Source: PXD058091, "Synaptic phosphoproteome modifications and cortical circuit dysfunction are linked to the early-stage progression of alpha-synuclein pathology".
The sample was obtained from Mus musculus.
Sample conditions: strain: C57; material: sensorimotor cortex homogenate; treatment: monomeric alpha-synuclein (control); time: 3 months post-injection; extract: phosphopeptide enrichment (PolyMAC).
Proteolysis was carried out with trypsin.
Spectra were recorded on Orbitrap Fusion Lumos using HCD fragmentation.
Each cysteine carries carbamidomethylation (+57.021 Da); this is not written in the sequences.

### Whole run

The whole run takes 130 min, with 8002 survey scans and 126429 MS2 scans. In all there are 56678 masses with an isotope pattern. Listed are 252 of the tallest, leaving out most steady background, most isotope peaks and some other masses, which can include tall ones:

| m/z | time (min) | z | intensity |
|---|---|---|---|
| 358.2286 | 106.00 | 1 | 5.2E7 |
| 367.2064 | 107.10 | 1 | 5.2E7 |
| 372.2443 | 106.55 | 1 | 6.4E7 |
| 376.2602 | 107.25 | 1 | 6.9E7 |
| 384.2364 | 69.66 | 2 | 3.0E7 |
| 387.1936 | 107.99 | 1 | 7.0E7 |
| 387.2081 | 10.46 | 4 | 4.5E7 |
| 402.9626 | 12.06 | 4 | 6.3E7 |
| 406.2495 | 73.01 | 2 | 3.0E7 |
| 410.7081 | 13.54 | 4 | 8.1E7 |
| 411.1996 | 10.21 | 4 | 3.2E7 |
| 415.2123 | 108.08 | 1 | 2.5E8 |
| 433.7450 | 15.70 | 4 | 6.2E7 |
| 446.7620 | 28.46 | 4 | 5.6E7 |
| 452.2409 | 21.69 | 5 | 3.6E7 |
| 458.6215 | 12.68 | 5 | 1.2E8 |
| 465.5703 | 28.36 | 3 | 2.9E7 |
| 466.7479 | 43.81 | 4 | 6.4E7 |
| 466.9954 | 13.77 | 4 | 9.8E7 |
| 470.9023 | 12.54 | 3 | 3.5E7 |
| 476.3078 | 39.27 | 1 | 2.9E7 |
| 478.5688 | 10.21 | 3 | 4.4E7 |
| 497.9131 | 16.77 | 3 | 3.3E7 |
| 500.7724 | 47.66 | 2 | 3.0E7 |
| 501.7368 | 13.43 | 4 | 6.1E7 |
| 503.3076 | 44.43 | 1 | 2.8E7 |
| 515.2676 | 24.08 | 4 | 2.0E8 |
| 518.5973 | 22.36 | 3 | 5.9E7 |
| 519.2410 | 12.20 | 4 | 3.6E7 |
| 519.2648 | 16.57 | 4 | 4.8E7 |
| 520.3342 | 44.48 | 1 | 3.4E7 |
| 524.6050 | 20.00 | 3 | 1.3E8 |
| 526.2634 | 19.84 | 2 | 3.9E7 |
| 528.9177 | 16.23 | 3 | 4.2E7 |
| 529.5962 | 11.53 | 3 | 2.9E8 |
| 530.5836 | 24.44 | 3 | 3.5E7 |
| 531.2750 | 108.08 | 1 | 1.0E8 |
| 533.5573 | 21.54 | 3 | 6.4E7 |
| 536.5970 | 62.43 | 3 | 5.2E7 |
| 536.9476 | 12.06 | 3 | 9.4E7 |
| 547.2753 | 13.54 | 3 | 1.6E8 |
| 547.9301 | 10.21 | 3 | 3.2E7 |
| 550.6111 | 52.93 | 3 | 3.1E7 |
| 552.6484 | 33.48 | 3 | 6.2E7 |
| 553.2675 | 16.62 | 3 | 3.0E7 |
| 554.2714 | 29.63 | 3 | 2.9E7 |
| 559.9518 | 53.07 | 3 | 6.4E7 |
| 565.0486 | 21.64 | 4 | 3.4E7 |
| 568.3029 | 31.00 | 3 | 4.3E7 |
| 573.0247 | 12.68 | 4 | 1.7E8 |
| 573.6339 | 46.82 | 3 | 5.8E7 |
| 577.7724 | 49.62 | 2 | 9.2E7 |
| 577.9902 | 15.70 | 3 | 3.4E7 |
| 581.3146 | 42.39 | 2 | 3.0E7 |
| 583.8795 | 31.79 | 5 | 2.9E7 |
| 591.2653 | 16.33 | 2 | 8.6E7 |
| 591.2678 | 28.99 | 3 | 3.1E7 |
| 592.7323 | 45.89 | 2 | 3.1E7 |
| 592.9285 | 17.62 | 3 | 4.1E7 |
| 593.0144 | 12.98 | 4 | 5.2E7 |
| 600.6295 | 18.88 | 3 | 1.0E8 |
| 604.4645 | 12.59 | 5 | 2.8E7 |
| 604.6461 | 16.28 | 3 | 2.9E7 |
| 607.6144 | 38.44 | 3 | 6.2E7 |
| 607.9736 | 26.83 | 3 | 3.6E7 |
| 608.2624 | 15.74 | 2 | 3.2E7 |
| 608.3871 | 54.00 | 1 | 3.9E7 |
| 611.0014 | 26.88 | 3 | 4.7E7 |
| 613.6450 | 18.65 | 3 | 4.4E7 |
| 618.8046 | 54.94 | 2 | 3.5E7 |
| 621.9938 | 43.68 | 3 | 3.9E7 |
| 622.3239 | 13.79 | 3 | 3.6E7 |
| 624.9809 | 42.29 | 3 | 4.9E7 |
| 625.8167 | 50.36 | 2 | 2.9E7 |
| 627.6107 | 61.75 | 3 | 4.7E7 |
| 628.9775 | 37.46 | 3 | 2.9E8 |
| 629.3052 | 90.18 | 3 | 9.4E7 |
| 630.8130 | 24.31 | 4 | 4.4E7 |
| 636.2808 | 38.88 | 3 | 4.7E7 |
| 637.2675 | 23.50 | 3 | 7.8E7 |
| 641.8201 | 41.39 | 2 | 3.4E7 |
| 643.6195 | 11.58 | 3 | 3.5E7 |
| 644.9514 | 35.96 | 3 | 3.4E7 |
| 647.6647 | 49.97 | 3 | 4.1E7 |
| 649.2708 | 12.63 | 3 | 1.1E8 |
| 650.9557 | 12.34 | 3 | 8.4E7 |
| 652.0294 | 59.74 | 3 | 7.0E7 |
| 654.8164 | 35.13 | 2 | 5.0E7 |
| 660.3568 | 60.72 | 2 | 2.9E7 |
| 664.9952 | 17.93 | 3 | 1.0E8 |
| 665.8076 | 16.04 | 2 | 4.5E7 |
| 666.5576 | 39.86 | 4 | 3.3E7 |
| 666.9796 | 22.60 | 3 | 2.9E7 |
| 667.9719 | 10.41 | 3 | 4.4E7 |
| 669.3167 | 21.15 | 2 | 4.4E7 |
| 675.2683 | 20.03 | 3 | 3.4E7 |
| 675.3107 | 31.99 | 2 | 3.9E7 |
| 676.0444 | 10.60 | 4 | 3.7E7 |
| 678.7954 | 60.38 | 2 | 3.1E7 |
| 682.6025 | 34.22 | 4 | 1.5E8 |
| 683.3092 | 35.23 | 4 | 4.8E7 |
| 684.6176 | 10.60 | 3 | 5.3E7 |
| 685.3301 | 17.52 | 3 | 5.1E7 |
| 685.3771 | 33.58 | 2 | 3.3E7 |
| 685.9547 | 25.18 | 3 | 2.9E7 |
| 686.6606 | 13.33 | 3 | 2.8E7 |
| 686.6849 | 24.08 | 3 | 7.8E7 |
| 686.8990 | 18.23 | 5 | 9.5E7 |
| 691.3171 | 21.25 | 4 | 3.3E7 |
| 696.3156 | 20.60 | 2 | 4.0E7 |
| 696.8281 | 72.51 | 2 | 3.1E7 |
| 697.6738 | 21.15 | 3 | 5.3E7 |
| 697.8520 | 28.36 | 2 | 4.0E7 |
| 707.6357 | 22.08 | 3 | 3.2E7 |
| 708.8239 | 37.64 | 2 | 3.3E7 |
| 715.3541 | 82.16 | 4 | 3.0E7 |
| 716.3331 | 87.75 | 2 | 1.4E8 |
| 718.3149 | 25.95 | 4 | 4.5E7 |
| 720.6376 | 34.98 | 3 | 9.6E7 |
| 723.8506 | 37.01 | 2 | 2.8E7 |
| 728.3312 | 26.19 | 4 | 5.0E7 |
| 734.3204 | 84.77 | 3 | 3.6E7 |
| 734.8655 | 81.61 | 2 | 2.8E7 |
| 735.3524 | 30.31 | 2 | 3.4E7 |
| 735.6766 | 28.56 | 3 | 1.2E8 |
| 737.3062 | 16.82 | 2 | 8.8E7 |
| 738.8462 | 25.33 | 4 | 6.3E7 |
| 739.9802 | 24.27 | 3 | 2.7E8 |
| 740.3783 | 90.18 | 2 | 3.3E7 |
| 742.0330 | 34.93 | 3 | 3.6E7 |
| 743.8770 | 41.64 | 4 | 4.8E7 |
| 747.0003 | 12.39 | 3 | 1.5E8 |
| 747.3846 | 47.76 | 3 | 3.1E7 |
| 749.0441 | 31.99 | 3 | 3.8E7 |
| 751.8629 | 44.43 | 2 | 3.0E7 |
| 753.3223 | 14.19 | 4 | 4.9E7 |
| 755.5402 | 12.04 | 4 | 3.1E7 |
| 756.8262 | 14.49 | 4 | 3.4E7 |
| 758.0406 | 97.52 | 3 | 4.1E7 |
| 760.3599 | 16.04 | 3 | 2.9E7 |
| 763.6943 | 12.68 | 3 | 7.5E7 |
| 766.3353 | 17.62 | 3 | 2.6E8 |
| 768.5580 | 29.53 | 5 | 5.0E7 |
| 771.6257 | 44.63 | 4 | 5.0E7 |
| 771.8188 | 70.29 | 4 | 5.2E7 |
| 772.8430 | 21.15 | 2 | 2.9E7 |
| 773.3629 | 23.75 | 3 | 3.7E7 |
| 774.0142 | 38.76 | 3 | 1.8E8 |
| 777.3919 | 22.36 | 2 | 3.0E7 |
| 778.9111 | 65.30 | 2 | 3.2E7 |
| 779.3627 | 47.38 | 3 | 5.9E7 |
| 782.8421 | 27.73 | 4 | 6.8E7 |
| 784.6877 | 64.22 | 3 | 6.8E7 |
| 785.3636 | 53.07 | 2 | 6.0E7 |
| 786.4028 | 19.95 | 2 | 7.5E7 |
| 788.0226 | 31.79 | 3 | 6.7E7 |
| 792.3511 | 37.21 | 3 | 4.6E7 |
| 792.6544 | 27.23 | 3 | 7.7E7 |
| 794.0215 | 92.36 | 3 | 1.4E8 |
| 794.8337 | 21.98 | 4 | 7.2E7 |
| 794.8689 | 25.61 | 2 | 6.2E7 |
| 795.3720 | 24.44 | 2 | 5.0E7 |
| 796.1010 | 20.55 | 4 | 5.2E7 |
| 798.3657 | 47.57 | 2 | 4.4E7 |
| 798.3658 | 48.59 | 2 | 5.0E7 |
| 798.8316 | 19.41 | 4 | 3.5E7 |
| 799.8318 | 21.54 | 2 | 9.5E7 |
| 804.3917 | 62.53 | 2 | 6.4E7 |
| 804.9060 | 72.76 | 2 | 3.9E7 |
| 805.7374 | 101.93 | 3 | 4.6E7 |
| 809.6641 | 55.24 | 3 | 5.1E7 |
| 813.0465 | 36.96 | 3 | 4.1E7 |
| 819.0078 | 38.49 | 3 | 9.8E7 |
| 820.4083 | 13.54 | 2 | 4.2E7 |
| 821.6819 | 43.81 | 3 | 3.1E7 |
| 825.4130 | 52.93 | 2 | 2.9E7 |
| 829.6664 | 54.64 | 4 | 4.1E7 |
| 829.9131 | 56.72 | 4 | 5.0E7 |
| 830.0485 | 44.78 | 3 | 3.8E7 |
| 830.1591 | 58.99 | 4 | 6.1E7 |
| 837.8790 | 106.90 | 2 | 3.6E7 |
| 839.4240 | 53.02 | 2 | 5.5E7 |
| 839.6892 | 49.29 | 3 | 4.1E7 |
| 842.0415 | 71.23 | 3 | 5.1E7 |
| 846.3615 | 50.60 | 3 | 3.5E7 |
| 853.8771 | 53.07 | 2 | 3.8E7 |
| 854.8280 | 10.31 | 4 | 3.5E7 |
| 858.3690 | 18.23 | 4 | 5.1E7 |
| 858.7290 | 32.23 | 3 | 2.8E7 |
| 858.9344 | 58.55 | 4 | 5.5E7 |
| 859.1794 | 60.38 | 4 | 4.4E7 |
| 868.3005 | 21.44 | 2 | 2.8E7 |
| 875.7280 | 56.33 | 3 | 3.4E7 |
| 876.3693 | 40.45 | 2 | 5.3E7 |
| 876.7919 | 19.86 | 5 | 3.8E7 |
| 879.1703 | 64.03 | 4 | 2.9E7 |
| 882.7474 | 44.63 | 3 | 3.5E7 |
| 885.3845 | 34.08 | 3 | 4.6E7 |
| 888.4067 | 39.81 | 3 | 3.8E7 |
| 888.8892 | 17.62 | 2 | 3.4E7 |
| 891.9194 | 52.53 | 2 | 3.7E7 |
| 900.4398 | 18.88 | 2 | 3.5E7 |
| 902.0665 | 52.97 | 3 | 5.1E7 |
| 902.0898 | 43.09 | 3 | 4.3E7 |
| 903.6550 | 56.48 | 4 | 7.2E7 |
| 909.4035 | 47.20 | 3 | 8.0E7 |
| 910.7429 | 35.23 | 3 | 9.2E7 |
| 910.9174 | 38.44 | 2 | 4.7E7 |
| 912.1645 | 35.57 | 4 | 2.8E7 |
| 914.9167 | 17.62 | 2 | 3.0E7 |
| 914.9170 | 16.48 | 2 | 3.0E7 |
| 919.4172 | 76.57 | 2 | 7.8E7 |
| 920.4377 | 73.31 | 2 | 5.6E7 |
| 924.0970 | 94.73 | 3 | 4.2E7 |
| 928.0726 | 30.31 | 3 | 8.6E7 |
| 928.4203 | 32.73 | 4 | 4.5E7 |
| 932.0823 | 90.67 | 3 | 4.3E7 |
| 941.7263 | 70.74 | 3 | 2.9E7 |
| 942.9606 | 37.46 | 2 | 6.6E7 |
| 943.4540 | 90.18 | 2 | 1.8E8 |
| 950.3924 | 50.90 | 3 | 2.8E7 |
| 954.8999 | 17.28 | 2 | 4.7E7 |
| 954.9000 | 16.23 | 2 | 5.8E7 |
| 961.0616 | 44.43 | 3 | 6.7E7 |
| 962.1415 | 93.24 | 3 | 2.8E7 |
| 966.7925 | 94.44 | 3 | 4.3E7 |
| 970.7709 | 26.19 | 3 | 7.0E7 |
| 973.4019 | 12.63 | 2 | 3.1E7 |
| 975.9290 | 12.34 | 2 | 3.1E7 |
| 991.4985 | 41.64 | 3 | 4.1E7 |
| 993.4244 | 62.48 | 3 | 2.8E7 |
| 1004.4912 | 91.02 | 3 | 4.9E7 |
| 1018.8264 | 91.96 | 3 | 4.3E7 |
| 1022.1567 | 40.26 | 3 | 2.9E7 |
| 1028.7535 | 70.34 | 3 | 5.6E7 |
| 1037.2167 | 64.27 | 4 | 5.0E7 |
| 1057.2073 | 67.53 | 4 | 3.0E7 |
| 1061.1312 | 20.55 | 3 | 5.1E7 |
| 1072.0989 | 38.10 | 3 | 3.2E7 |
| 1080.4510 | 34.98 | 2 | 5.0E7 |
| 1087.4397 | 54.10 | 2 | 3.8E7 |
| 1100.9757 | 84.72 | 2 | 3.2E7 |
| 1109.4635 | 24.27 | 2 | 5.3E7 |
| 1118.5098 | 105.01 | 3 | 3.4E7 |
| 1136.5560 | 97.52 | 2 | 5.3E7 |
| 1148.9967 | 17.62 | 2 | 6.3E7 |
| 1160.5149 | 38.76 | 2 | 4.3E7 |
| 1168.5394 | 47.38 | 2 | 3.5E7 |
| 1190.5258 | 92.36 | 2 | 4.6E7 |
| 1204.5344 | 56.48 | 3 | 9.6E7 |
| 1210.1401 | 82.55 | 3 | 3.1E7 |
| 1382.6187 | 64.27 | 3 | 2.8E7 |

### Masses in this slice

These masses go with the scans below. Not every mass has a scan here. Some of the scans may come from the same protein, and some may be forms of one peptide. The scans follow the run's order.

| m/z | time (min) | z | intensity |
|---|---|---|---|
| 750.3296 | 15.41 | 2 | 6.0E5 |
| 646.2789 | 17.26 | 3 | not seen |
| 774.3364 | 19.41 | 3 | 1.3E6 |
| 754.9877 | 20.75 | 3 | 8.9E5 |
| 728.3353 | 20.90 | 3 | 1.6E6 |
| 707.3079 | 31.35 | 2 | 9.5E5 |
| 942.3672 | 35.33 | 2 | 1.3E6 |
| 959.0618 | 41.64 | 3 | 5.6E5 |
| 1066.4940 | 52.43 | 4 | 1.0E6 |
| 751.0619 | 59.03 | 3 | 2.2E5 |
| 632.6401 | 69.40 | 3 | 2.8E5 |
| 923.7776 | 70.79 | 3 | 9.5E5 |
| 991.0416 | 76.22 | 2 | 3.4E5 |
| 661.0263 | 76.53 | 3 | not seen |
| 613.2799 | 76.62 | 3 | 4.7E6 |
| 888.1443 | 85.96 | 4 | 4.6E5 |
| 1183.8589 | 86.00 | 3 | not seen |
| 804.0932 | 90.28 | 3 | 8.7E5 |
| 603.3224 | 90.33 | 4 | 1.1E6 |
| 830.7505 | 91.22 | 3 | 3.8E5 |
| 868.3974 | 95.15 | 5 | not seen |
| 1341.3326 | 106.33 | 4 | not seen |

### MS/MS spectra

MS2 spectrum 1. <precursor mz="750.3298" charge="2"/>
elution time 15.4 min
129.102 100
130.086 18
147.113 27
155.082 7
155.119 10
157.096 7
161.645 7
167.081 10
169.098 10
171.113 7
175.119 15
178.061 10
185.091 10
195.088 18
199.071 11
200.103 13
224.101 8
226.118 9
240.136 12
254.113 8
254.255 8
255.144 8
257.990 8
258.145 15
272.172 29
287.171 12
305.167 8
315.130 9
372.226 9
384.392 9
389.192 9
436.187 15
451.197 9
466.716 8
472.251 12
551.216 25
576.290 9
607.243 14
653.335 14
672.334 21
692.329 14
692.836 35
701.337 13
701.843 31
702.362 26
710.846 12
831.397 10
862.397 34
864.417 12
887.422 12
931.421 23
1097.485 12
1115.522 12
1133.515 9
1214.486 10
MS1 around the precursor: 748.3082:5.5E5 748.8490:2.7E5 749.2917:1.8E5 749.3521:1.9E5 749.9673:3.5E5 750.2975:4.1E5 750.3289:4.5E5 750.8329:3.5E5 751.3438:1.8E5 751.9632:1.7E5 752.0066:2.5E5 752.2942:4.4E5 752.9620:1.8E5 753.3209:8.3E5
Peptide matches:
#1 KSAPSS[Phospho]PTLDCEK [75%]
#2 KSAPS[Phospho]SPTLDCEK [10%]
Localization is not certain.
Identified fragments, assuming the first:
- y1-H2O, 129.10
- y7, 862.40
- y1, 147.11
- y4, 551.22
- b9-H2O, 931.42
- y1-NH3, 130.09
- y3, 436.19
- y2-H2O, 258.15
- y10++, 607.24
- precursor-H3PO4++, 701.34
- b3, 287.17

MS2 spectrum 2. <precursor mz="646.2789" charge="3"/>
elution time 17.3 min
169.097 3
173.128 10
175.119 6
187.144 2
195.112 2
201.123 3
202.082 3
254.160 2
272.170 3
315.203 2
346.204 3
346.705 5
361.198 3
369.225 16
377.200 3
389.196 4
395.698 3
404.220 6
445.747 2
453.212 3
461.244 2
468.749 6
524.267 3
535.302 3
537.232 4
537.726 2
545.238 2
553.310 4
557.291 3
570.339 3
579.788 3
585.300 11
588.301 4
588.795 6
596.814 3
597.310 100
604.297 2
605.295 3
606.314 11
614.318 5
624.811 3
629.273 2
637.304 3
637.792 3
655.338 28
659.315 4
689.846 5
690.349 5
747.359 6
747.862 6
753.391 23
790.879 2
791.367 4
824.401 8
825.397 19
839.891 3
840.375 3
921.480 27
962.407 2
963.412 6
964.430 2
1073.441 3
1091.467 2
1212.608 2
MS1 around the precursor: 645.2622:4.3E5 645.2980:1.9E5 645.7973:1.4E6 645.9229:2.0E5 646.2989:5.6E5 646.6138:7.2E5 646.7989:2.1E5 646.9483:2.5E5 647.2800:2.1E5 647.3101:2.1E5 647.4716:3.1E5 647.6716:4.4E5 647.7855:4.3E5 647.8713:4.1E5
Peptide matches:
#1 GSNSDS[Phospho]PPGHPAPAPSPER [99%]
Identified fragments:
- y13++, 655.34
- y9, 921.48
- y7, 753.39
- y5, 585.30
- y1, 175.12
- y15-H3PO4++ 13C, 747.86
- y15-H3PO4++, 747.36
- y14-H3PO4++ 13C, 690.35
- y14-H3PO4++, 689.85
- int. PPGH, 389.20
- y7++, 377.20
- y12, 1212.61
- y16-H3PO4++, 790.88
- y9++, 461.24

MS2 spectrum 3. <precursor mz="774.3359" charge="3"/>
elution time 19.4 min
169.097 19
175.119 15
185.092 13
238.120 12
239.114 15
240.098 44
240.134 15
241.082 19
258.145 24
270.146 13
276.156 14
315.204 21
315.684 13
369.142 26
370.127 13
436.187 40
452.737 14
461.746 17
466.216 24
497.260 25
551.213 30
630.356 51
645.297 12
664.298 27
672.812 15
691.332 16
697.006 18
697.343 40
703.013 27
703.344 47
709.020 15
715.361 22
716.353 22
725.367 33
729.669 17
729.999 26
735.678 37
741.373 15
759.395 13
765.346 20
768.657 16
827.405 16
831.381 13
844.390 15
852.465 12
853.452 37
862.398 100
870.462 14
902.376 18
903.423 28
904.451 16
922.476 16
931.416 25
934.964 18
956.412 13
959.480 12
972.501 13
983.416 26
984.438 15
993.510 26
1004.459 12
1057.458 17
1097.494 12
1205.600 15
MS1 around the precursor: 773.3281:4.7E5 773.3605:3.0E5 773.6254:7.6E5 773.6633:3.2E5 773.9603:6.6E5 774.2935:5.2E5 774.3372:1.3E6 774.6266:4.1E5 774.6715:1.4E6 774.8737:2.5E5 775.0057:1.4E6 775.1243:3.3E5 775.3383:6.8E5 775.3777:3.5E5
Peptide matches:
#1 QQEVTRKSAPS[Phospho]S[Phospho]PTLDCEK [60%]
#2 QQEVTRKS[Phospho]APSS[Phospho]PTLDCEK [25%]
Localization is not certain.
Identified fragments, assuming the first:
- y7, 862.40
- b2-NH3, 240.10
- y3, 436.19
- b7-NH3, 853.45
- y4, 551.21
- y5, 664.30
- b3-NH3, 369.14
- y8-H3PO4, 931.42
- y2-H2O, 258.15
- y8-H3PO4++, 466.22
- y6, 765.35
- precursor-NH3+++, 768.66
- b2-H2O, 239.11
- y7-H2O, 844.39
- y2, 276.16
- b7-H2O, 852.47

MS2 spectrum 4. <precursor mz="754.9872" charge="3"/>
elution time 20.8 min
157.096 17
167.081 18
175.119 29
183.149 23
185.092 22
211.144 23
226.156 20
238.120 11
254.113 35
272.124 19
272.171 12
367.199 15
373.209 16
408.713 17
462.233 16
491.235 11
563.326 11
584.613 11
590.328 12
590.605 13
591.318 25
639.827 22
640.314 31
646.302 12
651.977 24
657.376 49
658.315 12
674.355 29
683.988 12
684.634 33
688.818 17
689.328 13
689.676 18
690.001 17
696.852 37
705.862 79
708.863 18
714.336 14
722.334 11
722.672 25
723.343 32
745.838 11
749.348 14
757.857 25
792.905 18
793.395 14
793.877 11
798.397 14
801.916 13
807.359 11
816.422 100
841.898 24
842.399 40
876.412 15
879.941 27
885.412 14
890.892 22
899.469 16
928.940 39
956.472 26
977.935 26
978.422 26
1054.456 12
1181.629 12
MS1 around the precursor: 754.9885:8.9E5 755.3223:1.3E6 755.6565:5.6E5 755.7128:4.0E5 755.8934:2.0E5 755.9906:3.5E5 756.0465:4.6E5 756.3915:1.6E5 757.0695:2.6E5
Peptide matches:
#1 LPSSPAS[Phospho]PS[Phospho]PKGT[Phospho]PEKASER [75%]
#2 LPSS[Phospho]PASPS[Phospho]PKGT[Phospho]PEKASER [15%]
Localization is not certain.
Identified fragments, assuming the first:
- y7, 816.42
- int. PSS-H2O, 254.11
- y13-H3PO4++, 723.34
- y1, 175.12
- y9-H3PO4, 956.47
- precursor-H3PO4+++ 13C, 722.67
- y11-H3PO4++, 591.32
- b2, 211.14
- a2, 183.15
- y16-H3PO4++, 890.89
- int. PSS, 272.12
- y7++, 408.71
- y4, 462.23
- b4-H2O, 367.20
- y11-H3PO4, 1181.63
- y9, 1054.46
- y5, 590.33
- precursor-H3PO4+++, 722.33

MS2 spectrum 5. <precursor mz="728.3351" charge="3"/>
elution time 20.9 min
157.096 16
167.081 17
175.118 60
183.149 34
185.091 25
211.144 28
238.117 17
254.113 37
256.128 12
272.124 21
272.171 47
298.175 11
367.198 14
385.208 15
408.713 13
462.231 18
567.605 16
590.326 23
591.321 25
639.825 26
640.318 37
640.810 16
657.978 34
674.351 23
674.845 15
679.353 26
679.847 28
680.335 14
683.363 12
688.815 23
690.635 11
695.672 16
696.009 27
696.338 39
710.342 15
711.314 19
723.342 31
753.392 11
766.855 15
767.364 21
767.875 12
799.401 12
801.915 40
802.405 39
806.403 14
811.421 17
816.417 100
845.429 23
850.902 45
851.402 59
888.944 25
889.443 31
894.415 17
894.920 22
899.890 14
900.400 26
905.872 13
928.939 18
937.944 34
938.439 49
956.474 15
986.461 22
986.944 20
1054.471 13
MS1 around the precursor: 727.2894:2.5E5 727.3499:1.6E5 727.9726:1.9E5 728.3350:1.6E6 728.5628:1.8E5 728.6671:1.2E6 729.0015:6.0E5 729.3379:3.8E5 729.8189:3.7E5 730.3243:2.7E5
Peptide matches:
#1 LPSSPASPS[Phospho]PKGT[Phospho]PEKASER [80%]
#2 LPSSPAS[Phospho]PSPKGT[Phospho]PEKASER [15%]
Localization is not certain.
Identified fragments, assuming the first:
- y7, 816.42
- y1, 175.12
- y16-H3PO4++ 13C, 851.40
- y18-H3PO4++ 13C, 938.44
- y16-H3PO4++, 850.90
- precursor-H3PO4+++ 13C2, 696.34
- int. PSS-H2O, 254.11
- y18-H3PO4++, 937.94
- a2, 183.15
- y13-H3PO4++, 723.34
- b2, 211.14
- precursor-H3PO4+++ 13C, 696.01
- y11-H3PO4++, 591.32
- int. PS, 185.09
- y5, 590.33
- y19-H3PO4++, 986.46
- y17-H3PO4++ 13C, 894.92
- int. PSS, 272.12
- y4, 462.23
- int. PS-H2O, 167.08
- int. SPA-H2O, 238.12
- y17-H3PO4++, 894.42
- precursor-H3PO4+++, 695.67
- int. PS-CO, 157.10
- y9-H3PO4, 956.47
- b4, 385.21
- y14-H3PO4++, 766.86
- b9-H3PO4, 806.40
- b4-H2O, 367.20
- y16++, 899.89
- y7++, 408.71
- y7-NH3, 799.40
- int. SPA, 256.13
- y19+++, 690.64
- b3, 298.18

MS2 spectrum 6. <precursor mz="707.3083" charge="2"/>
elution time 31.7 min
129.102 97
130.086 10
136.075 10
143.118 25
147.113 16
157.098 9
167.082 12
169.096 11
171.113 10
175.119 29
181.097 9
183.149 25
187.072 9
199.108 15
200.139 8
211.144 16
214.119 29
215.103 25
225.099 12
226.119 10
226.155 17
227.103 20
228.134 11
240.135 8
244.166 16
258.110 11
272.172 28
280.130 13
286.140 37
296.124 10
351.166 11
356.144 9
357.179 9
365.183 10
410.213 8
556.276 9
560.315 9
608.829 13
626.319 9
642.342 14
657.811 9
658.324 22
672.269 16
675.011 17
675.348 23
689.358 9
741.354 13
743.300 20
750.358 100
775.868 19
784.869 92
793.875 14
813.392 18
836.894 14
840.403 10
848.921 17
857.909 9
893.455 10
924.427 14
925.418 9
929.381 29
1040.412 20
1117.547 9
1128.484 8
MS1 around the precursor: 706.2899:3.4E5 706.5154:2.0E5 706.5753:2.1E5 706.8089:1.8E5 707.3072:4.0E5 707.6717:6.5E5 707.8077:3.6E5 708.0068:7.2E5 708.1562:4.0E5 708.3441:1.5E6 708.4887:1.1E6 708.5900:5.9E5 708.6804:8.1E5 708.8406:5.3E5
Peptide matches:
#1 VDAAQWASSSS[Phospho]PK [60%]
#2 VDAAQWASSS[Phospho]SPK [15%]
#3 VDAAQWASS[Phospho]SSPK [10%]
#4 VDAAQWAS[Phospho]SSSPK [10%]
Localization is not certain.
Identified fragments, assuming the first:
- y1-H2O, 129.10
- b3, 286.14
- y8, 929.38
- b2, 215.10
- precursor-H3PO4++, 658.32
- y7, 743.30
- y9-NH3, 1040.41
- y2-H2O, 226.16
- y1, 147.11
- y2, 244.17
- y6, 672.27
- y1-NH3, 130.09
- b4, 357.18
- y10, 1128.48

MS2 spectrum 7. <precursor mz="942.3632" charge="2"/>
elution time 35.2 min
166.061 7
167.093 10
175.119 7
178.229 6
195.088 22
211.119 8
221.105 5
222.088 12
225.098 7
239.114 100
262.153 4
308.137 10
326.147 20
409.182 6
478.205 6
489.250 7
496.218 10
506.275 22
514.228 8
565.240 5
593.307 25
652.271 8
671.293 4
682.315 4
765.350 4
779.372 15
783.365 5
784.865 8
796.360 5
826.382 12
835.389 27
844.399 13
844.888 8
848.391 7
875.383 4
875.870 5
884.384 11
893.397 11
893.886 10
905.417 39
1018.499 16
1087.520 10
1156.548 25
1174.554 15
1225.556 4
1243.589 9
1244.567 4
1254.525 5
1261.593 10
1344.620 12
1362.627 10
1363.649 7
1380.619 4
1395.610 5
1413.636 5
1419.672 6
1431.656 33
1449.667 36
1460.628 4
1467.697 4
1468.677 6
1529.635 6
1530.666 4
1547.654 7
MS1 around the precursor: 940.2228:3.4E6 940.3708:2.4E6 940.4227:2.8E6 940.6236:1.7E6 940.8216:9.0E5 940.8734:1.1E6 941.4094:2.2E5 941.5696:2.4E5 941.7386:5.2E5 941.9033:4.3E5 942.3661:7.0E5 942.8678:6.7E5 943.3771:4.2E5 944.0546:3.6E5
Peptide matches:
#1 THSTSS[Phospho]SIGS[Phospho]GESPFSR [50%]
#2 THSTSSS[Phospho]IGS[Phospho]GESPFSR [35%]
#3 THSTS[Phospho]SSIGS[Phospho]GESPFSR [10%]
Localization is not certain.
Identified fragments, assuming the first:
- b2, 239.11
- y9-H3PO4, 905.42
- y5, 593.31
- y4, 506.28
- b3, 326.15
- y10-H3PO4, 1018.50
- y7, 779.37
- b5-H2O, 496.22
- b3-H2O, 308.14
- a2, 211.12
- b5, 514.23
- y15-H3PO4, 1547.65
- y8-H3PO4, 848.39
- y4-NH3, 489.25
- y1, 175.12
- int. HS, 225.10
- b4-H2O, 409.18
- b8-H3PO4, 783.37
- b2-H2O, 221.11
- y2, 262.15

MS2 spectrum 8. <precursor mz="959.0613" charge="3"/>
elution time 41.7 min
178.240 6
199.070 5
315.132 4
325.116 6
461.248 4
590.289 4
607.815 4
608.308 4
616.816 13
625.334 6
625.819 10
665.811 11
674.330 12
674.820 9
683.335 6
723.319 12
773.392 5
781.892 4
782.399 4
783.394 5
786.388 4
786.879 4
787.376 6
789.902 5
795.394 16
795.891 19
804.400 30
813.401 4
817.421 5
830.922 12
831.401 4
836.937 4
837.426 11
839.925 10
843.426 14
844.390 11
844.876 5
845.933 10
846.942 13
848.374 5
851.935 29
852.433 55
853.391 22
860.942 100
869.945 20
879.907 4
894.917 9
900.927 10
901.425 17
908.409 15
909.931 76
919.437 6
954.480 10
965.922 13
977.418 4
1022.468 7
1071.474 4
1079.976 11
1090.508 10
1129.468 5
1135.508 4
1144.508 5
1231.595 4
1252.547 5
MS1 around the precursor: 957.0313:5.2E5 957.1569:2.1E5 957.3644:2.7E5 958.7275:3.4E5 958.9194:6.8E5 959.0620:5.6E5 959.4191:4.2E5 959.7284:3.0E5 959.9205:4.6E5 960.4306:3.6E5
Peptide matches:
#1 ESGSEQDLDGAGERAS[Phospho]DLEEEENATR at M+1 [90%]
Identified fragments:
- y17-H3PO4++, 908.41
- y18-H3PO4++, 965.92
- y15-H3PO4++, 844.39
- y20-H3PO4++, 1079.98
- y9, 1090.51
- y19-H3PO4++, 1022.47
- b2-H2O, 199.07
- y7, 848.37
- y8, 977.42
- y5, 590.29
- y4, 461.25
- y16-H3PO4++, 879.91

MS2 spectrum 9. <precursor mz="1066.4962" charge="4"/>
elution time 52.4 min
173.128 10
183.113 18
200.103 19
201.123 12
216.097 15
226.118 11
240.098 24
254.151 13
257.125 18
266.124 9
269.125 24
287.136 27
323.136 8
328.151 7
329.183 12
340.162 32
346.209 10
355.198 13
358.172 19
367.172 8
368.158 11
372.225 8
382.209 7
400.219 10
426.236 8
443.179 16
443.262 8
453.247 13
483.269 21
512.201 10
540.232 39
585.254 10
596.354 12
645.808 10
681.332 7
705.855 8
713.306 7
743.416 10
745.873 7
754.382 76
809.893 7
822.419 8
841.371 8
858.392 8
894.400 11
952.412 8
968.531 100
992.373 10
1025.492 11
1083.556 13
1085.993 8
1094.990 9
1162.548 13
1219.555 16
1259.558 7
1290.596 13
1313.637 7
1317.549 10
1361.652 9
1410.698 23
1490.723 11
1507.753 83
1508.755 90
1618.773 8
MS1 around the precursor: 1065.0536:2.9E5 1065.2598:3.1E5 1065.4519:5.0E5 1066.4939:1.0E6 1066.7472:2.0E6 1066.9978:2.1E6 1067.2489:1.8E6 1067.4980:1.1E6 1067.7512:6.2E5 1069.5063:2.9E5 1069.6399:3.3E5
Peptide matches:
#1 LSAGAAPSEES[Phospho]PERPVEPTEEQQQQPPTEDPQFLHQAK [70%]
#2 LSAGAAPS[Phospho]EESPERPVEPTEEQQQQPPTEDPQFLHQAK [15%]
Localization is not certain.
Identified fragments, assuming the first:
- y8, 968.53
- y13 13C, 1508.76
- y13, 1507.75
- y13++, 754.38
- int. PPTED, 540.23
- int. SAGA, 287.14
- y12, 1410.70
- y4, 483.27
- int. QA, 200.10
- int. QQ, 257.13
- b2-H2O, 183.11
- int. PSEE, 443.18
- int. SAG, 216.10
- b3-H2O, 254.15
- b6-H2O, 453.25
- y9, 1083.56
- y5, 596.35
- b4, 329.18
- b2, 201.12
- y13-NH3, 1490.72
- b17++, 894.40
- int. QP, 226.12
- int. PTEEQ, 585.25
- a2, 173.13
- y3, 346.21
- b5, 400.22
- y6, 743.42
- int. HQ, 266.12
- a5, 372.23
- y12++, 705.86
- y14-NH3, 1618.77
- y13-NH3++, 745.87
- y11, 1313.64
- int. EPT, 328.15
- y14-NH3++, 809.89
- int. PTEEQQ, 713.31
- b5-H2O, 382.21

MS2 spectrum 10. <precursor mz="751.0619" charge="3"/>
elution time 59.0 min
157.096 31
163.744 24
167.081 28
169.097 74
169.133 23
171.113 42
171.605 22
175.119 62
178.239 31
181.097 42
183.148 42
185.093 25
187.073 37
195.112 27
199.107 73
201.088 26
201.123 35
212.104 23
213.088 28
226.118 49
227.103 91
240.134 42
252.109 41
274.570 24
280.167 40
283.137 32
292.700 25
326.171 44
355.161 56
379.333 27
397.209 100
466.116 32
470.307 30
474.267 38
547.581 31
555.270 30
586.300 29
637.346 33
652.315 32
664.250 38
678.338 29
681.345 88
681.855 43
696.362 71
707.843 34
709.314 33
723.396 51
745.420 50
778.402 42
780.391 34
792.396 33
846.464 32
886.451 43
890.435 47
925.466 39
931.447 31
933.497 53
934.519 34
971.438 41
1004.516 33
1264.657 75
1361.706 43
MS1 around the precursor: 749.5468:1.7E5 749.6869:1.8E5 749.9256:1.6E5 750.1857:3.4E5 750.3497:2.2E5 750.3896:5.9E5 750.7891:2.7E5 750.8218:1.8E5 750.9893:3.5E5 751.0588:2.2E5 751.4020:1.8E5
Peptide matches:
#1 PEVAVEAPPPPYASTTSSPVVR [99%]
Identified fragments:
- b4, 397.21
- b2, 227.10
- y13++, 681.35
- y12, 1264.66
- a2, 199.11
- b7, 696.36
- y1, 175.12
- y9, 933.50
- y7, 745.42
- b3, 326.17
- y13, 1361.71
- y15++, 778.40
- y20-NH3++, 1004.52
- y8, 846.46
- y4, 470.31
- b7-H2O, 678.34

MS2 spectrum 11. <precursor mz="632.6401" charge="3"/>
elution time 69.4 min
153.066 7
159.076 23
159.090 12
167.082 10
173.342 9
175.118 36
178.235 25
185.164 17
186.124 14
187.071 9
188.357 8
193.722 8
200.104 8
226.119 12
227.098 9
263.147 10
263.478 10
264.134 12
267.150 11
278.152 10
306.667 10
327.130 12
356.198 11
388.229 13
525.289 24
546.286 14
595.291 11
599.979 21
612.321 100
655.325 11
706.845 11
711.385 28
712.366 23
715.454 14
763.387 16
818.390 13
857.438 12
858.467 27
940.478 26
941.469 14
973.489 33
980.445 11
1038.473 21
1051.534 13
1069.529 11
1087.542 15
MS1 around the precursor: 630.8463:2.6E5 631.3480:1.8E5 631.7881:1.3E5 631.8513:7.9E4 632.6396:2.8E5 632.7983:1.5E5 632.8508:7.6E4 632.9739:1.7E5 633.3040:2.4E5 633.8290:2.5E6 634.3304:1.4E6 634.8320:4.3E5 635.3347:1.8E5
Peptide matches:
#1 SGKLS[Phospho]QELDFVSHNVR [98%]
Identified fragments:
- y5, 612.32
- y1, 175.12
- y8, 973.49
- y6, 711.39
- y7, 858.47
- b9-H3PO4, 940.48
- y4, 525.29
- b7-H3PO4, 712.37
- precursor-H3PO4+++, 599.98
- y13-H3PO4++, 763.39
- b10-H3PO4, 1087.54
- int. GK, 186.12
- y3, 388.23
- y5-NH3, 595.29
- y6++, 356.20
- y12-H3PO4++, 706.85
- y9-NH3, 1069.53
- y5++, 306.67
- y4++, 263.15

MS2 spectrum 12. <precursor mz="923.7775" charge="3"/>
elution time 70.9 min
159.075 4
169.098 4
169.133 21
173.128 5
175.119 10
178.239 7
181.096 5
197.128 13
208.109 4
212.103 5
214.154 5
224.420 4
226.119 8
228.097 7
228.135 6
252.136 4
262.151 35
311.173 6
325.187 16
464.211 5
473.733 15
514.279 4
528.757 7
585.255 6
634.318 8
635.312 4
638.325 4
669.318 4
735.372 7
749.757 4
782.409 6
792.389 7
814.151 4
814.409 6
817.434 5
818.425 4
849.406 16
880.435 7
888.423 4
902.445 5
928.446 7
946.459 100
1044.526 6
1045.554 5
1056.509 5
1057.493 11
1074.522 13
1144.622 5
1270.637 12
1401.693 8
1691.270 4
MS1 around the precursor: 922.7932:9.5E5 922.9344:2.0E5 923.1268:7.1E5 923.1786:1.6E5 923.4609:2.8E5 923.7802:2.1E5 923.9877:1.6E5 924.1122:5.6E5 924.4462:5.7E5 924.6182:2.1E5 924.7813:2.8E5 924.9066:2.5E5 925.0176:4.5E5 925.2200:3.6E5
Peptide matches:
#1 ASSLNFLNKS[Phospho]VEEPVQPGGTGLSDSR [50%]
#2 ASS[Phospho]LNFLNKSVEEPVQPGGTGLSDSR [35%]
#3 AS[Phospho]SLNFLNKSVEEPVQPGGTGLSDSR [5%]
Localization is not certain.
Identified fragments, assuming the first:
- y10, 946.46
- y2, 262.15
- int. PV-CO, 169.13
- y9, 849.41
- int. PVQ, 325.19
- y10++, 473.73
- int. PV, 197.13
- y11, 1074.52
- y13, 1270.64
- y11-NH3, 1057.49
- y1, 175.12
- int. QP, 226.12
- y6, 634.32
- b13-H3PO4, 1401.69
- y10-H2O, 928.45
- b3-H2O, 228.10
- y8, 792.39
- y7, 735.37
- y11-H2O++, 528.76
- y16++, 814.41
- int. LN, 228.14
- int. PGG, 212.10
- y4, 464.21
- y11-H2O, 1056.51
- b2, 159.08

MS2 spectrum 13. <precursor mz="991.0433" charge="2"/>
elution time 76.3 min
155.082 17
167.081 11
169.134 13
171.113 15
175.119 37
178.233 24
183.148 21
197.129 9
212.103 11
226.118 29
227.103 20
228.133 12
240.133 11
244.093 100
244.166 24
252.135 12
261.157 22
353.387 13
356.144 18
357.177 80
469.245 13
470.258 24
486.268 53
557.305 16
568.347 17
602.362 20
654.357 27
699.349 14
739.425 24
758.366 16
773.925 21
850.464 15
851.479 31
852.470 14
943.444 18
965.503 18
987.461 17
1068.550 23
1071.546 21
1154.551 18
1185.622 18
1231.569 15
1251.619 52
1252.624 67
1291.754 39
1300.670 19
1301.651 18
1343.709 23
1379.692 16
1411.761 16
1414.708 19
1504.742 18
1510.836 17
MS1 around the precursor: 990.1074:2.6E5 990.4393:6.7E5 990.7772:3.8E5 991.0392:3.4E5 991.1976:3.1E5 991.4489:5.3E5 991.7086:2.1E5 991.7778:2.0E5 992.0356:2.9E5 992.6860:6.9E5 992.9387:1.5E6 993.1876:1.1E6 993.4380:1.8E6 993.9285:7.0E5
Peptide matches:
#1 DQLIVNLLKEEQAPQNK at M+1 [90%]
Identified fragments:
- b2, 244.09
- b3, 357.18
- y4, 486.27
- b4, 470.26
- y2, 261.16
- y9, 1071.55
- y8, 943.44
- y13, 1510.84
- y5, 557.31
- y12, 1411.76
- y4-NH3, 469.25

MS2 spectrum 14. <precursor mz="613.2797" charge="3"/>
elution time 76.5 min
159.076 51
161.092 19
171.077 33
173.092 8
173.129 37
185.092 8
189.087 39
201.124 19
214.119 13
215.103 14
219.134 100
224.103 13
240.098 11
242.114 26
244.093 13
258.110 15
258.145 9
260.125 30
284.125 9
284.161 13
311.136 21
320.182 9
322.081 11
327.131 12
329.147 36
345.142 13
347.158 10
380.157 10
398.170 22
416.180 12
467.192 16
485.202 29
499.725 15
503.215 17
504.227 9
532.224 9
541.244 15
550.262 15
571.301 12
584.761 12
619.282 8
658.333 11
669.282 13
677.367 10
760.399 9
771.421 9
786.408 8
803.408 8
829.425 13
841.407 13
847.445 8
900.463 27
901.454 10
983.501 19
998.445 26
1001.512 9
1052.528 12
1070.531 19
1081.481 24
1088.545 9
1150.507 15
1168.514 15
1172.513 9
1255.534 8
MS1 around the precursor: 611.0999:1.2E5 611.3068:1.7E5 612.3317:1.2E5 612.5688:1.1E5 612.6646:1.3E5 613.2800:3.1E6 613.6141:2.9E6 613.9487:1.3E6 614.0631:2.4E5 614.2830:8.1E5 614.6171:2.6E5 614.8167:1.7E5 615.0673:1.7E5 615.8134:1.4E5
Peptide matches:
#1 SATSSSPGS[Phospho]PIHSLETSL [40%]
#2 SATSSSPGS[Phospho]PLHSLETSL [40%]
The sequence fits with Ile and with Leu.
Identified fragments, assuming the first:
- y2, 219.13
- b2, 159.08
- b4-H2O, 329.15
- b3, 260.13
- b3-H2O, 242.11
- y2-H2O, 201.12
- b6-H2O, 503.22
- b5-H2O, 416.18
- int. PGS[Phospho], 322.08
- int. PIHSLE, 677.37
- b4, 347.16
- y3, 320.18
- y7, 786.41

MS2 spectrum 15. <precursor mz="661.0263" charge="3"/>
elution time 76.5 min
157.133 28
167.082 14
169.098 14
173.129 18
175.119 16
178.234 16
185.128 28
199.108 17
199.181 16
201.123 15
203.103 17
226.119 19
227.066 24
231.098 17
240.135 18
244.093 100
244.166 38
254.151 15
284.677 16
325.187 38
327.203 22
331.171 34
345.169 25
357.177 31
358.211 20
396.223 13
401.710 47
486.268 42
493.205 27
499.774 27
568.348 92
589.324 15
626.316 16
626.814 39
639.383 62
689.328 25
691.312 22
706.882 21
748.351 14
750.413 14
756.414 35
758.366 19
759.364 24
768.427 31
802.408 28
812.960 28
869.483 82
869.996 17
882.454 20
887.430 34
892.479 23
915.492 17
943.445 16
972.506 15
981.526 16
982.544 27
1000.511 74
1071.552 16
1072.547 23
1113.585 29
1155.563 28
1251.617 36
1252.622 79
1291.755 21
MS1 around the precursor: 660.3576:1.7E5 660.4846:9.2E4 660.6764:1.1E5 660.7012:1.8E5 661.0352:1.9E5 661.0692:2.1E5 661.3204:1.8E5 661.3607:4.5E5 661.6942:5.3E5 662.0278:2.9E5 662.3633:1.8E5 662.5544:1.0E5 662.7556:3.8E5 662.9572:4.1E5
Peptide matches:
#1 DQLIVDLLKEEQAPQNK [90%]
Identified fragments:
- b2, 244.09
- y15++, 869.48
- y4, 486.27
- y13++, 756.41
- b3, 357.18
- y14++, 812.96
- b2-NH3, 227.07
- y12++, 706.88
- y8, 943.45
- y9, 1071.55

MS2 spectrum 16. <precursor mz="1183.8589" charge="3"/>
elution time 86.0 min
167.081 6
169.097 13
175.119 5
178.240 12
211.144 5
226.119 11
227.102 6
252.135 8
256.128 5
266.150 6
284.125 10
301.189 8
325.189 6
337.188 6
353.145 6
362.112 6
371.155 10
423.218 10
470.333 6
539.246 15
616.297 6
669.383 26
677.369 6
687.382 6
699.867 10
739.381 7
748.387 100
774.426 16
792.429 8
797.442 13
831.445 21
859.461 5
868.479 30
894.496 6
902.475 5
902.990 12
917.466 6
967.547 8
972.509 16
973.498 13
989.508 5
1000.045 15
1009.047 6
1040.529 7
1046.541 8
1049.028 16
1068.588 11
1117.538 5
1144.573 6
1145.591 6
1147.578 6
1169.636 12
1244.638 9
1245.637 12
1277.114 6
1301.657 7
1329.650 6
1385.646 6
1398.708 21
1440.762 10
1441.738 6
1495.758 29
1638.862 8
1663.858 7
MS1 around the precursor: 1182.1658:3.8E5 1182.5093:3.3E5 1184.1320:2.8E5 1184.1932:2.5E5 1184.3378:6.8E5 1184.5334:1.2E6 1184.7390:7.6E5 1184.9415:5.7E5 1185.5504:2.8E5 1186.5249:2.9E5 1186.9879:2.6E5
Peptide matches:
#1 LS[Phospho]EEGQEDSGPEDPPS[Phospho]PPTGTLTTAVQPFHLR [50%]
#2 LSEEGQEDS[Phospho]GPEDPPS[Phospho]PPTGTLTTAVQPFHLR [35%]
Localization is not certain.
Identified fragments, assuming the first:
- y16++, 868.48
- y5, 669.38
- y19++, 1049.03
- y19-H3PO4++, 1000.05
- y6, 797.44
- y10, 1169.64
- y17-H3PO4++, 902.99
- y9, 1068.59
- int. GPE, 284.13
- int. SGPE, 371.16
- y8, 967.55
- int. VQP, 325.19
- int. PPS[Phospho], 362.11
- y1, 175.12
- int. PTG, 256.13

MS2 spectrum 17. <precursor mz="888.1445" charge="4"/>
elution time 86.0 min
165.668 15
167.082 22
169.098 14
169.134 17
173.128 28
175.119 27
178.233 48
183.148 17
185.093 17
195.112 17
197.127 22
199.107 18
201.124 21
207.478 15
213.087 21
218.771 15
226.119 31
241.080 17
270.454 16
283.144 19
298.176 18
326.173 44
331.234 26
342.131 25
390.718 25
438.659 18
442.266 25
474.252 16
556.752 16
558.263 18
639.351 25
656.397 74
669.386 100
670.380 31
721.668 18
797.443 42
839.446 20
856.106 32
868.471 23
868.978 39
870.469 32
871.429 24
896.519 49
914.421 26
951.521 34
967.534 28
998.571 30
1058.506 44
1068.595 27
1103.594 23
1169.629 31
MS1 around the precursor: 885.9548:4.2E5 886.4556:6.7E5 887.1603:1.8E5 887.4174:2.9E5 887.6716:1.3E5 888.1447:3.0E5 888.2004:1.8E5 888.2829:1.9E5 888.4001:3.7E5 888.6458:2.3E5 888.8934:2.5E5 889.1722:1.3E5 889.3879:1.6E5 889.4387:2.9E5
Peptide matches:
#1 LSEEGQEDS[Phospho]GPEDPPS[Phospho]PPTGTLTTAVQPFHLR [70%]
#2 LS[Phospho]EEGQEDSGPEDPPS[Phospho]PPTGTLTTAVQPFHLR [10%]
Localization is not certain.
Identified fragments, assuming the first:
- y5, 669.39
- y7, 896.52
- y6, 797.44
- y16++ 13C, 868.98
- y18-H3PO4++, 951.52
- y10, 1169.63
- a2, 173.13
- y8, 967.53
- y9, 1068.60
- y1, 175.12
- y6-NH3++, 390.72
- int. PED, 342.13
- y16++, 868.47
- b2, 201.12

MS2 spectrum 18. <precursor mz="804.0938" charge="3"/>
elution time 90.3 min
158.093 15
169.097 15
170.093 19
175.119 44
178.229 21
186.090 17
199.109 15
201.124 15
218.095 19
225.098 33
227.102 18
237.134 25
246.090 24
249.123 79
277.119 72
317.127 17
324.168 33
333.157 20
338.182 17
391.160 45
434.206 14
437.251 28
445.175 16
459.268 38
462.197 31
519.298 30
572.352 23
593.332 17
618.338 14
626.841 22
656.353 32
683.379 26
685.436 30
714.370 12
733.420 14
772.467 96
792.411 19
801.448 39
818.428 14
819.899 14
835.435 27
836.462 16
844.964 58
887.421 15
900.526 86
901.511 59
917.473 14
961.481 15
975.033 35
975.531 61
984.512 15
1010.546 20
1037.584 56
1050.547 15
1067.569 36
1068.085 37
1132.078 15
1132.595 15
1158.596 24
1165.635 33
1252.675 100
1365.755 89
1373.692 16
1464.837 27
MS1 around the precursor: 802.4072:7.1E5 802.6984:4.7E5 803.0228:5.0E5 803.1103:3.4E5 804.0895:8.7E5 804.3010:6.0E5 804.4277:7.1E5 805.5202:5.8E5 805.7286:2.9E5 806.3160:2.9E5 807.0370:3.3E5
Peptide matches:
#1 FENAFLSHVISQHQSLLGNIR [99%]
Identified fragments:
- y11, 1252.68
- y7, 772.47
- y12, 1365.76
- y8, 900.53
- a2, 249.12
- b2, 277.12
- y17++ 13C, 975.53
- y16++, 901.51
- y15++, 844.96
- y9, 1037.58
- b3, 391.16
- y1, 175.12
- y14++, 801.45
- y4, 459.27
- y19++, 1067.57
- y17++, 975.03
- int. SH, 225.10
- int. SHV, 324.17
- y10, 1165.64
- b4, 462.20
- y6, 685.44
- y9++, 519.30
- int. LSHV, 437.25
- y13, 1464.84
- y12++, 683.38
- int. HV, 237.13
- b10, 1158.60
- y5, 572.35
- y11++, 626.84
- y18++, 1010.55
- int. NAF, 333.16
- int. LSH, 338.18
- b12, 1373.69
- y15-NH3++, 836.46
- b4-NH3, 445.18
- y1-NH3, 158.09
- int. LS, 201.12
- b14++, 819.90
- a4, 434.21

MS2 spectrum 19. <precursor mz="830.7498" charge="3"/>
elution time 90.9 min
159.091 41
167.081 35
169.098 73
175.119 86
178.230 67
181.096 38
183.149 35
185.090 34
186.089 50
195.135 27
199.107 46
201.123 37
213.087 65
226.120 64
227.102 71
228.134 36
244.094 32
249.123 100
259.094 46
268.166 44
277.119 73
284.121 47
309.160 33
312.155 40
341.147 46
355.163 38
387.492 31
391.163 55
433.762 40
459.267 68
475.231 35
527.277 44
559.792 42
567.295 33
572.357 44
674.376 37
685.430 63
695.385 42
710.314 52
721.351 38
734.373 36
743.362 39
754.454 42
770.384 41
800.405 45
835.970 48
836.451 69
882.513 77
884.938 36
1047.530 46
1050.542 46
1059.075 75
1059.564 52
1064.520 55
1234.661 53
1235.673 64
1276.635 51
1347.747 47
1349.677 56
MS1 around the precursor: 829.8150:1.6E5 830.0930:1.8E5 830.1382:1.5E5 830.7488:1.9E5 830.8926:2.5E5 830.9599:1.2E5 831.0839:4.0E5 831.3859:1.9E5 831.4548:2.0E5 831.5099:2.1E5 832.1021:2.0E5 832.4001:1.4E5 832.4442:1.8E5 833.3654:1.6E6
Compared with scan 18, this peptide measures about 79.97 Da heavier. The peaks in common include scan 18's b2, b3, y1, y4, y5 and y6. Moved by the same mass, divided by the ion's charge: that scan's y15++ to 884.94, y18++ to 1050.54.
Peptide matches:
#1 FENAFLSHVISQHQS[Phospho]LLGNIR [98%]
Identified fragments:
- a2, 249.12
- y1, 175.12
- y8-H3PO4, 882.51
- b2, 277.12
- y4, 459.27
- y11-H3PO4 13C, 1235.67
- y6, 685.43
- b3, 391.16
- y11-H3PO4, 1234.66
- y15-H3PO4++, 835.97
- y12-H3PO4, 1347.75
- y18++, 1050.54
- y5, 572.36
- y7-H3PO4, 754.45
- y12-H3PO4++, 674.38
- y15++, 884.94

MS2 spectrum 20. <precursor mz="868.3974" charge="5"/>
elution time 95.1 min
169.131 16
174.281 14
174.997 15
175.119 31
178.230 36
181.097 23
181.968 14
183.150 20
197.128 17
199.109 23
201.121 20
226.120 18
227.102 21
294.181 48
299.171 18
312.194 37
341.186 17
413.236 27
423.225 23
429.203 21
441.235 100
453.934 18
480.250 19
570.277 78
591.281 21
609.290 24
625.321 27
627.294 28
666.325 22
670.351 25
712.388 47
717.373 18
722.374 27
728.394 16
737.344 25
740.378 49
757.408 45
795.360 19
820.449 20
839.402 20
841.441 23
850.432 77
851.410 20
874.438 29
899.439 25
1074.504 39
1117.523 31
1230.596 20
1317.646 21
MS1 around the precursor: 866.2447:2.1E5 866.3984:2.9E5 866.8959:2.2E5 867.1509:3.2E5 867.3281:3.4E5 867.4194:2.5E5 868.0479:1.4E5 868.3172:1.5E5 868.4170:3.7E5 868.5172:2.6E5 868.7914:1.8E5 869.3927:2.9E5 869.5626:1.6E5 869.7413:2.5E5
Peptide matches: unknown

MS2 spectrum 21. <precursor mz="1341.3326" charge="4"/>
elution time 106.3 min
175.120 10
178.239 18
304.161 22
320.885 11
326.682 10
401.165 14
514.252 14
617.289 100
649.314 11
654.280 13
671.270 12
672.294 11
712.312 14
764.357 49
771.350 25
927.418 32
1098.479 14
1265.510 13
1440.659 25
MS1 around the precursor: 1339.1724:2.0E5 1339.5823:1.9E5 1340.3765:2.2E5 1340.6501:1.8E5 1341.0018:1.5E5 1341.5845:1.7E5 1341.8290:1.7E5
Peptide matches: not identified

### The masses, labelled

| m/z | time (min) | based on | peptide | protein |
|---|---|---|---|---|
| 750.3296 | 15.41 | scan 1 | KSAPSS[Phospho]PTLDCEK (site uncertain) | Ndel1 |
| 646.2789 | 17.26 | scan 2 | GSNSDS[Phospho]PPGHPAPAPSPER | Ankrd63 |
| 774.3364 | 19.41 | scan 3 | QQEVTRKSAPS[Phospho]S[Phospho]PTLDCEK (site uncertain) | Ndel1 |
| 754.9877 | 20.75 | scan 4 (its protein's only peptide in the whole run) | LPSSPAS[Phospho]PS[Phospho]PKGT[Phospho]PEKASER (site uncertain) | Epb41l1 (rests on one peptide) |
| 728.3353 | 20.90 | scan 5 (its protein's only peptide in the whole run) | LPSSPASPS[Phospho]PKGT[Phospho]PEKASER (site uncertain) | Epb41l1 (rests on one peptide) |
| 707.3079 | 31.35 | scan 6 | VDAAQWASSSS[Phospho]PK (site uncertain) | Ipcef1 |
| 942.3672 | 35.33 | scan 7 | THSTSS[Phospho]SIGS[Phospho]GESPFSR (site uncertain) | Ndrg3 |
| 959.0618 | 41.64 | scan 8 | ESGSEQDLDGAGERAS[Phospho]DLEEEENATR at M+1 | Zc3h18 |
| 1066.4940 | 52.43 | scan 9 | LSAGAAPSEES[Phospho]PERPVEPTEEQQQQPPTEDPQFLHQAK (site uncertain) | Syap1 |
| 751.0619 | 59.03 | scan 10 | PEVAVEAPPPPYASTTSSPVVR | Ipcef1 |
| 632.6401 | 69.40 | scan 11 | SGKLS[Phospho]QELDFVSHNVR | Nucb1 |
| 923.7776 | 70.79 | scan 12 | ASSLNFLNKS[Phospho]VEEPVQPGGTGLSDSR (site uncertain) | Klc2 |
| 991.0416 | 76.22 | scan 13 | DQLIVNLLKEEQAPQNK at M+1 | Ldha |
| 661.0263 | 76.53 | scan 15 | DQLIVDLLKEEQAPQNK | Ldha (or a close relative) |
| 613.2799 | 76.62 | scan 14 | SATSSSPGS[Phospho]PIHSLETSL (only a guess) | Atp2b2 (or a close relative), if the peptide is right |
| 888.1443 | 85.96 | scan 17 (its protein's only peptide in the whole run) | LSEEGQEDS[Phospho]GPEDPPS[Phospho]PPTGTLTTAVQPFHLR (uncertain) | Tssc4, if the peptide is right (rests on one peptide) |
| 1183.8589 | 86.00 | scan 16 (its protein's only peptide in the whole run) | LS[Phospho]EEGQEDSGPEDPPS[Phospho]PPTGTLTTAVQPFHLR (site uncertain) | Tssc4 (rests on one peptide) |
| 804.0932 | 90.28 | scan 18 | FENAFLSHVISQHQSLLGNIR | Atp5f1a |
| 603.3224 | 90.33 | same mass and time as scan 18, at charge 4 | FENAFLSHVISQHQSLLGNIR | Atp5f1a |
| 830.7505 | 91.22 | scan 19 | FENAFLSHVISQHQS[Phospho]LLGNIR | Atp5f1a |
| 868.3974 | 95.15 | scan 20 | not assigned | - |
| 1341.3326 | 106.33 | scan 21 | not assigned | - |

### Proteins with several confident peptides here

- Scans 1 and 3: 2 peptides of Nuclear distribution protein nudE-like 1 (Ndel1, Q9ERR1). These scans cover residues 187-205 of its 345 residues.
- Scans 6 and 10: 2 peptides of Isoform 2 of Interactor protein for cytohesin exchange factors 1 (Ipcef1, Q5DU31-2). These scans cover residues 132-166 of its 410 residues.
- Scans 13 and 15: 2 peptides of L-lactate dehydrogenase A chain (Ldha, P06151). These scans cover residues 6-22 of its 332 residues. 1 of the peptides could also come from a close relative.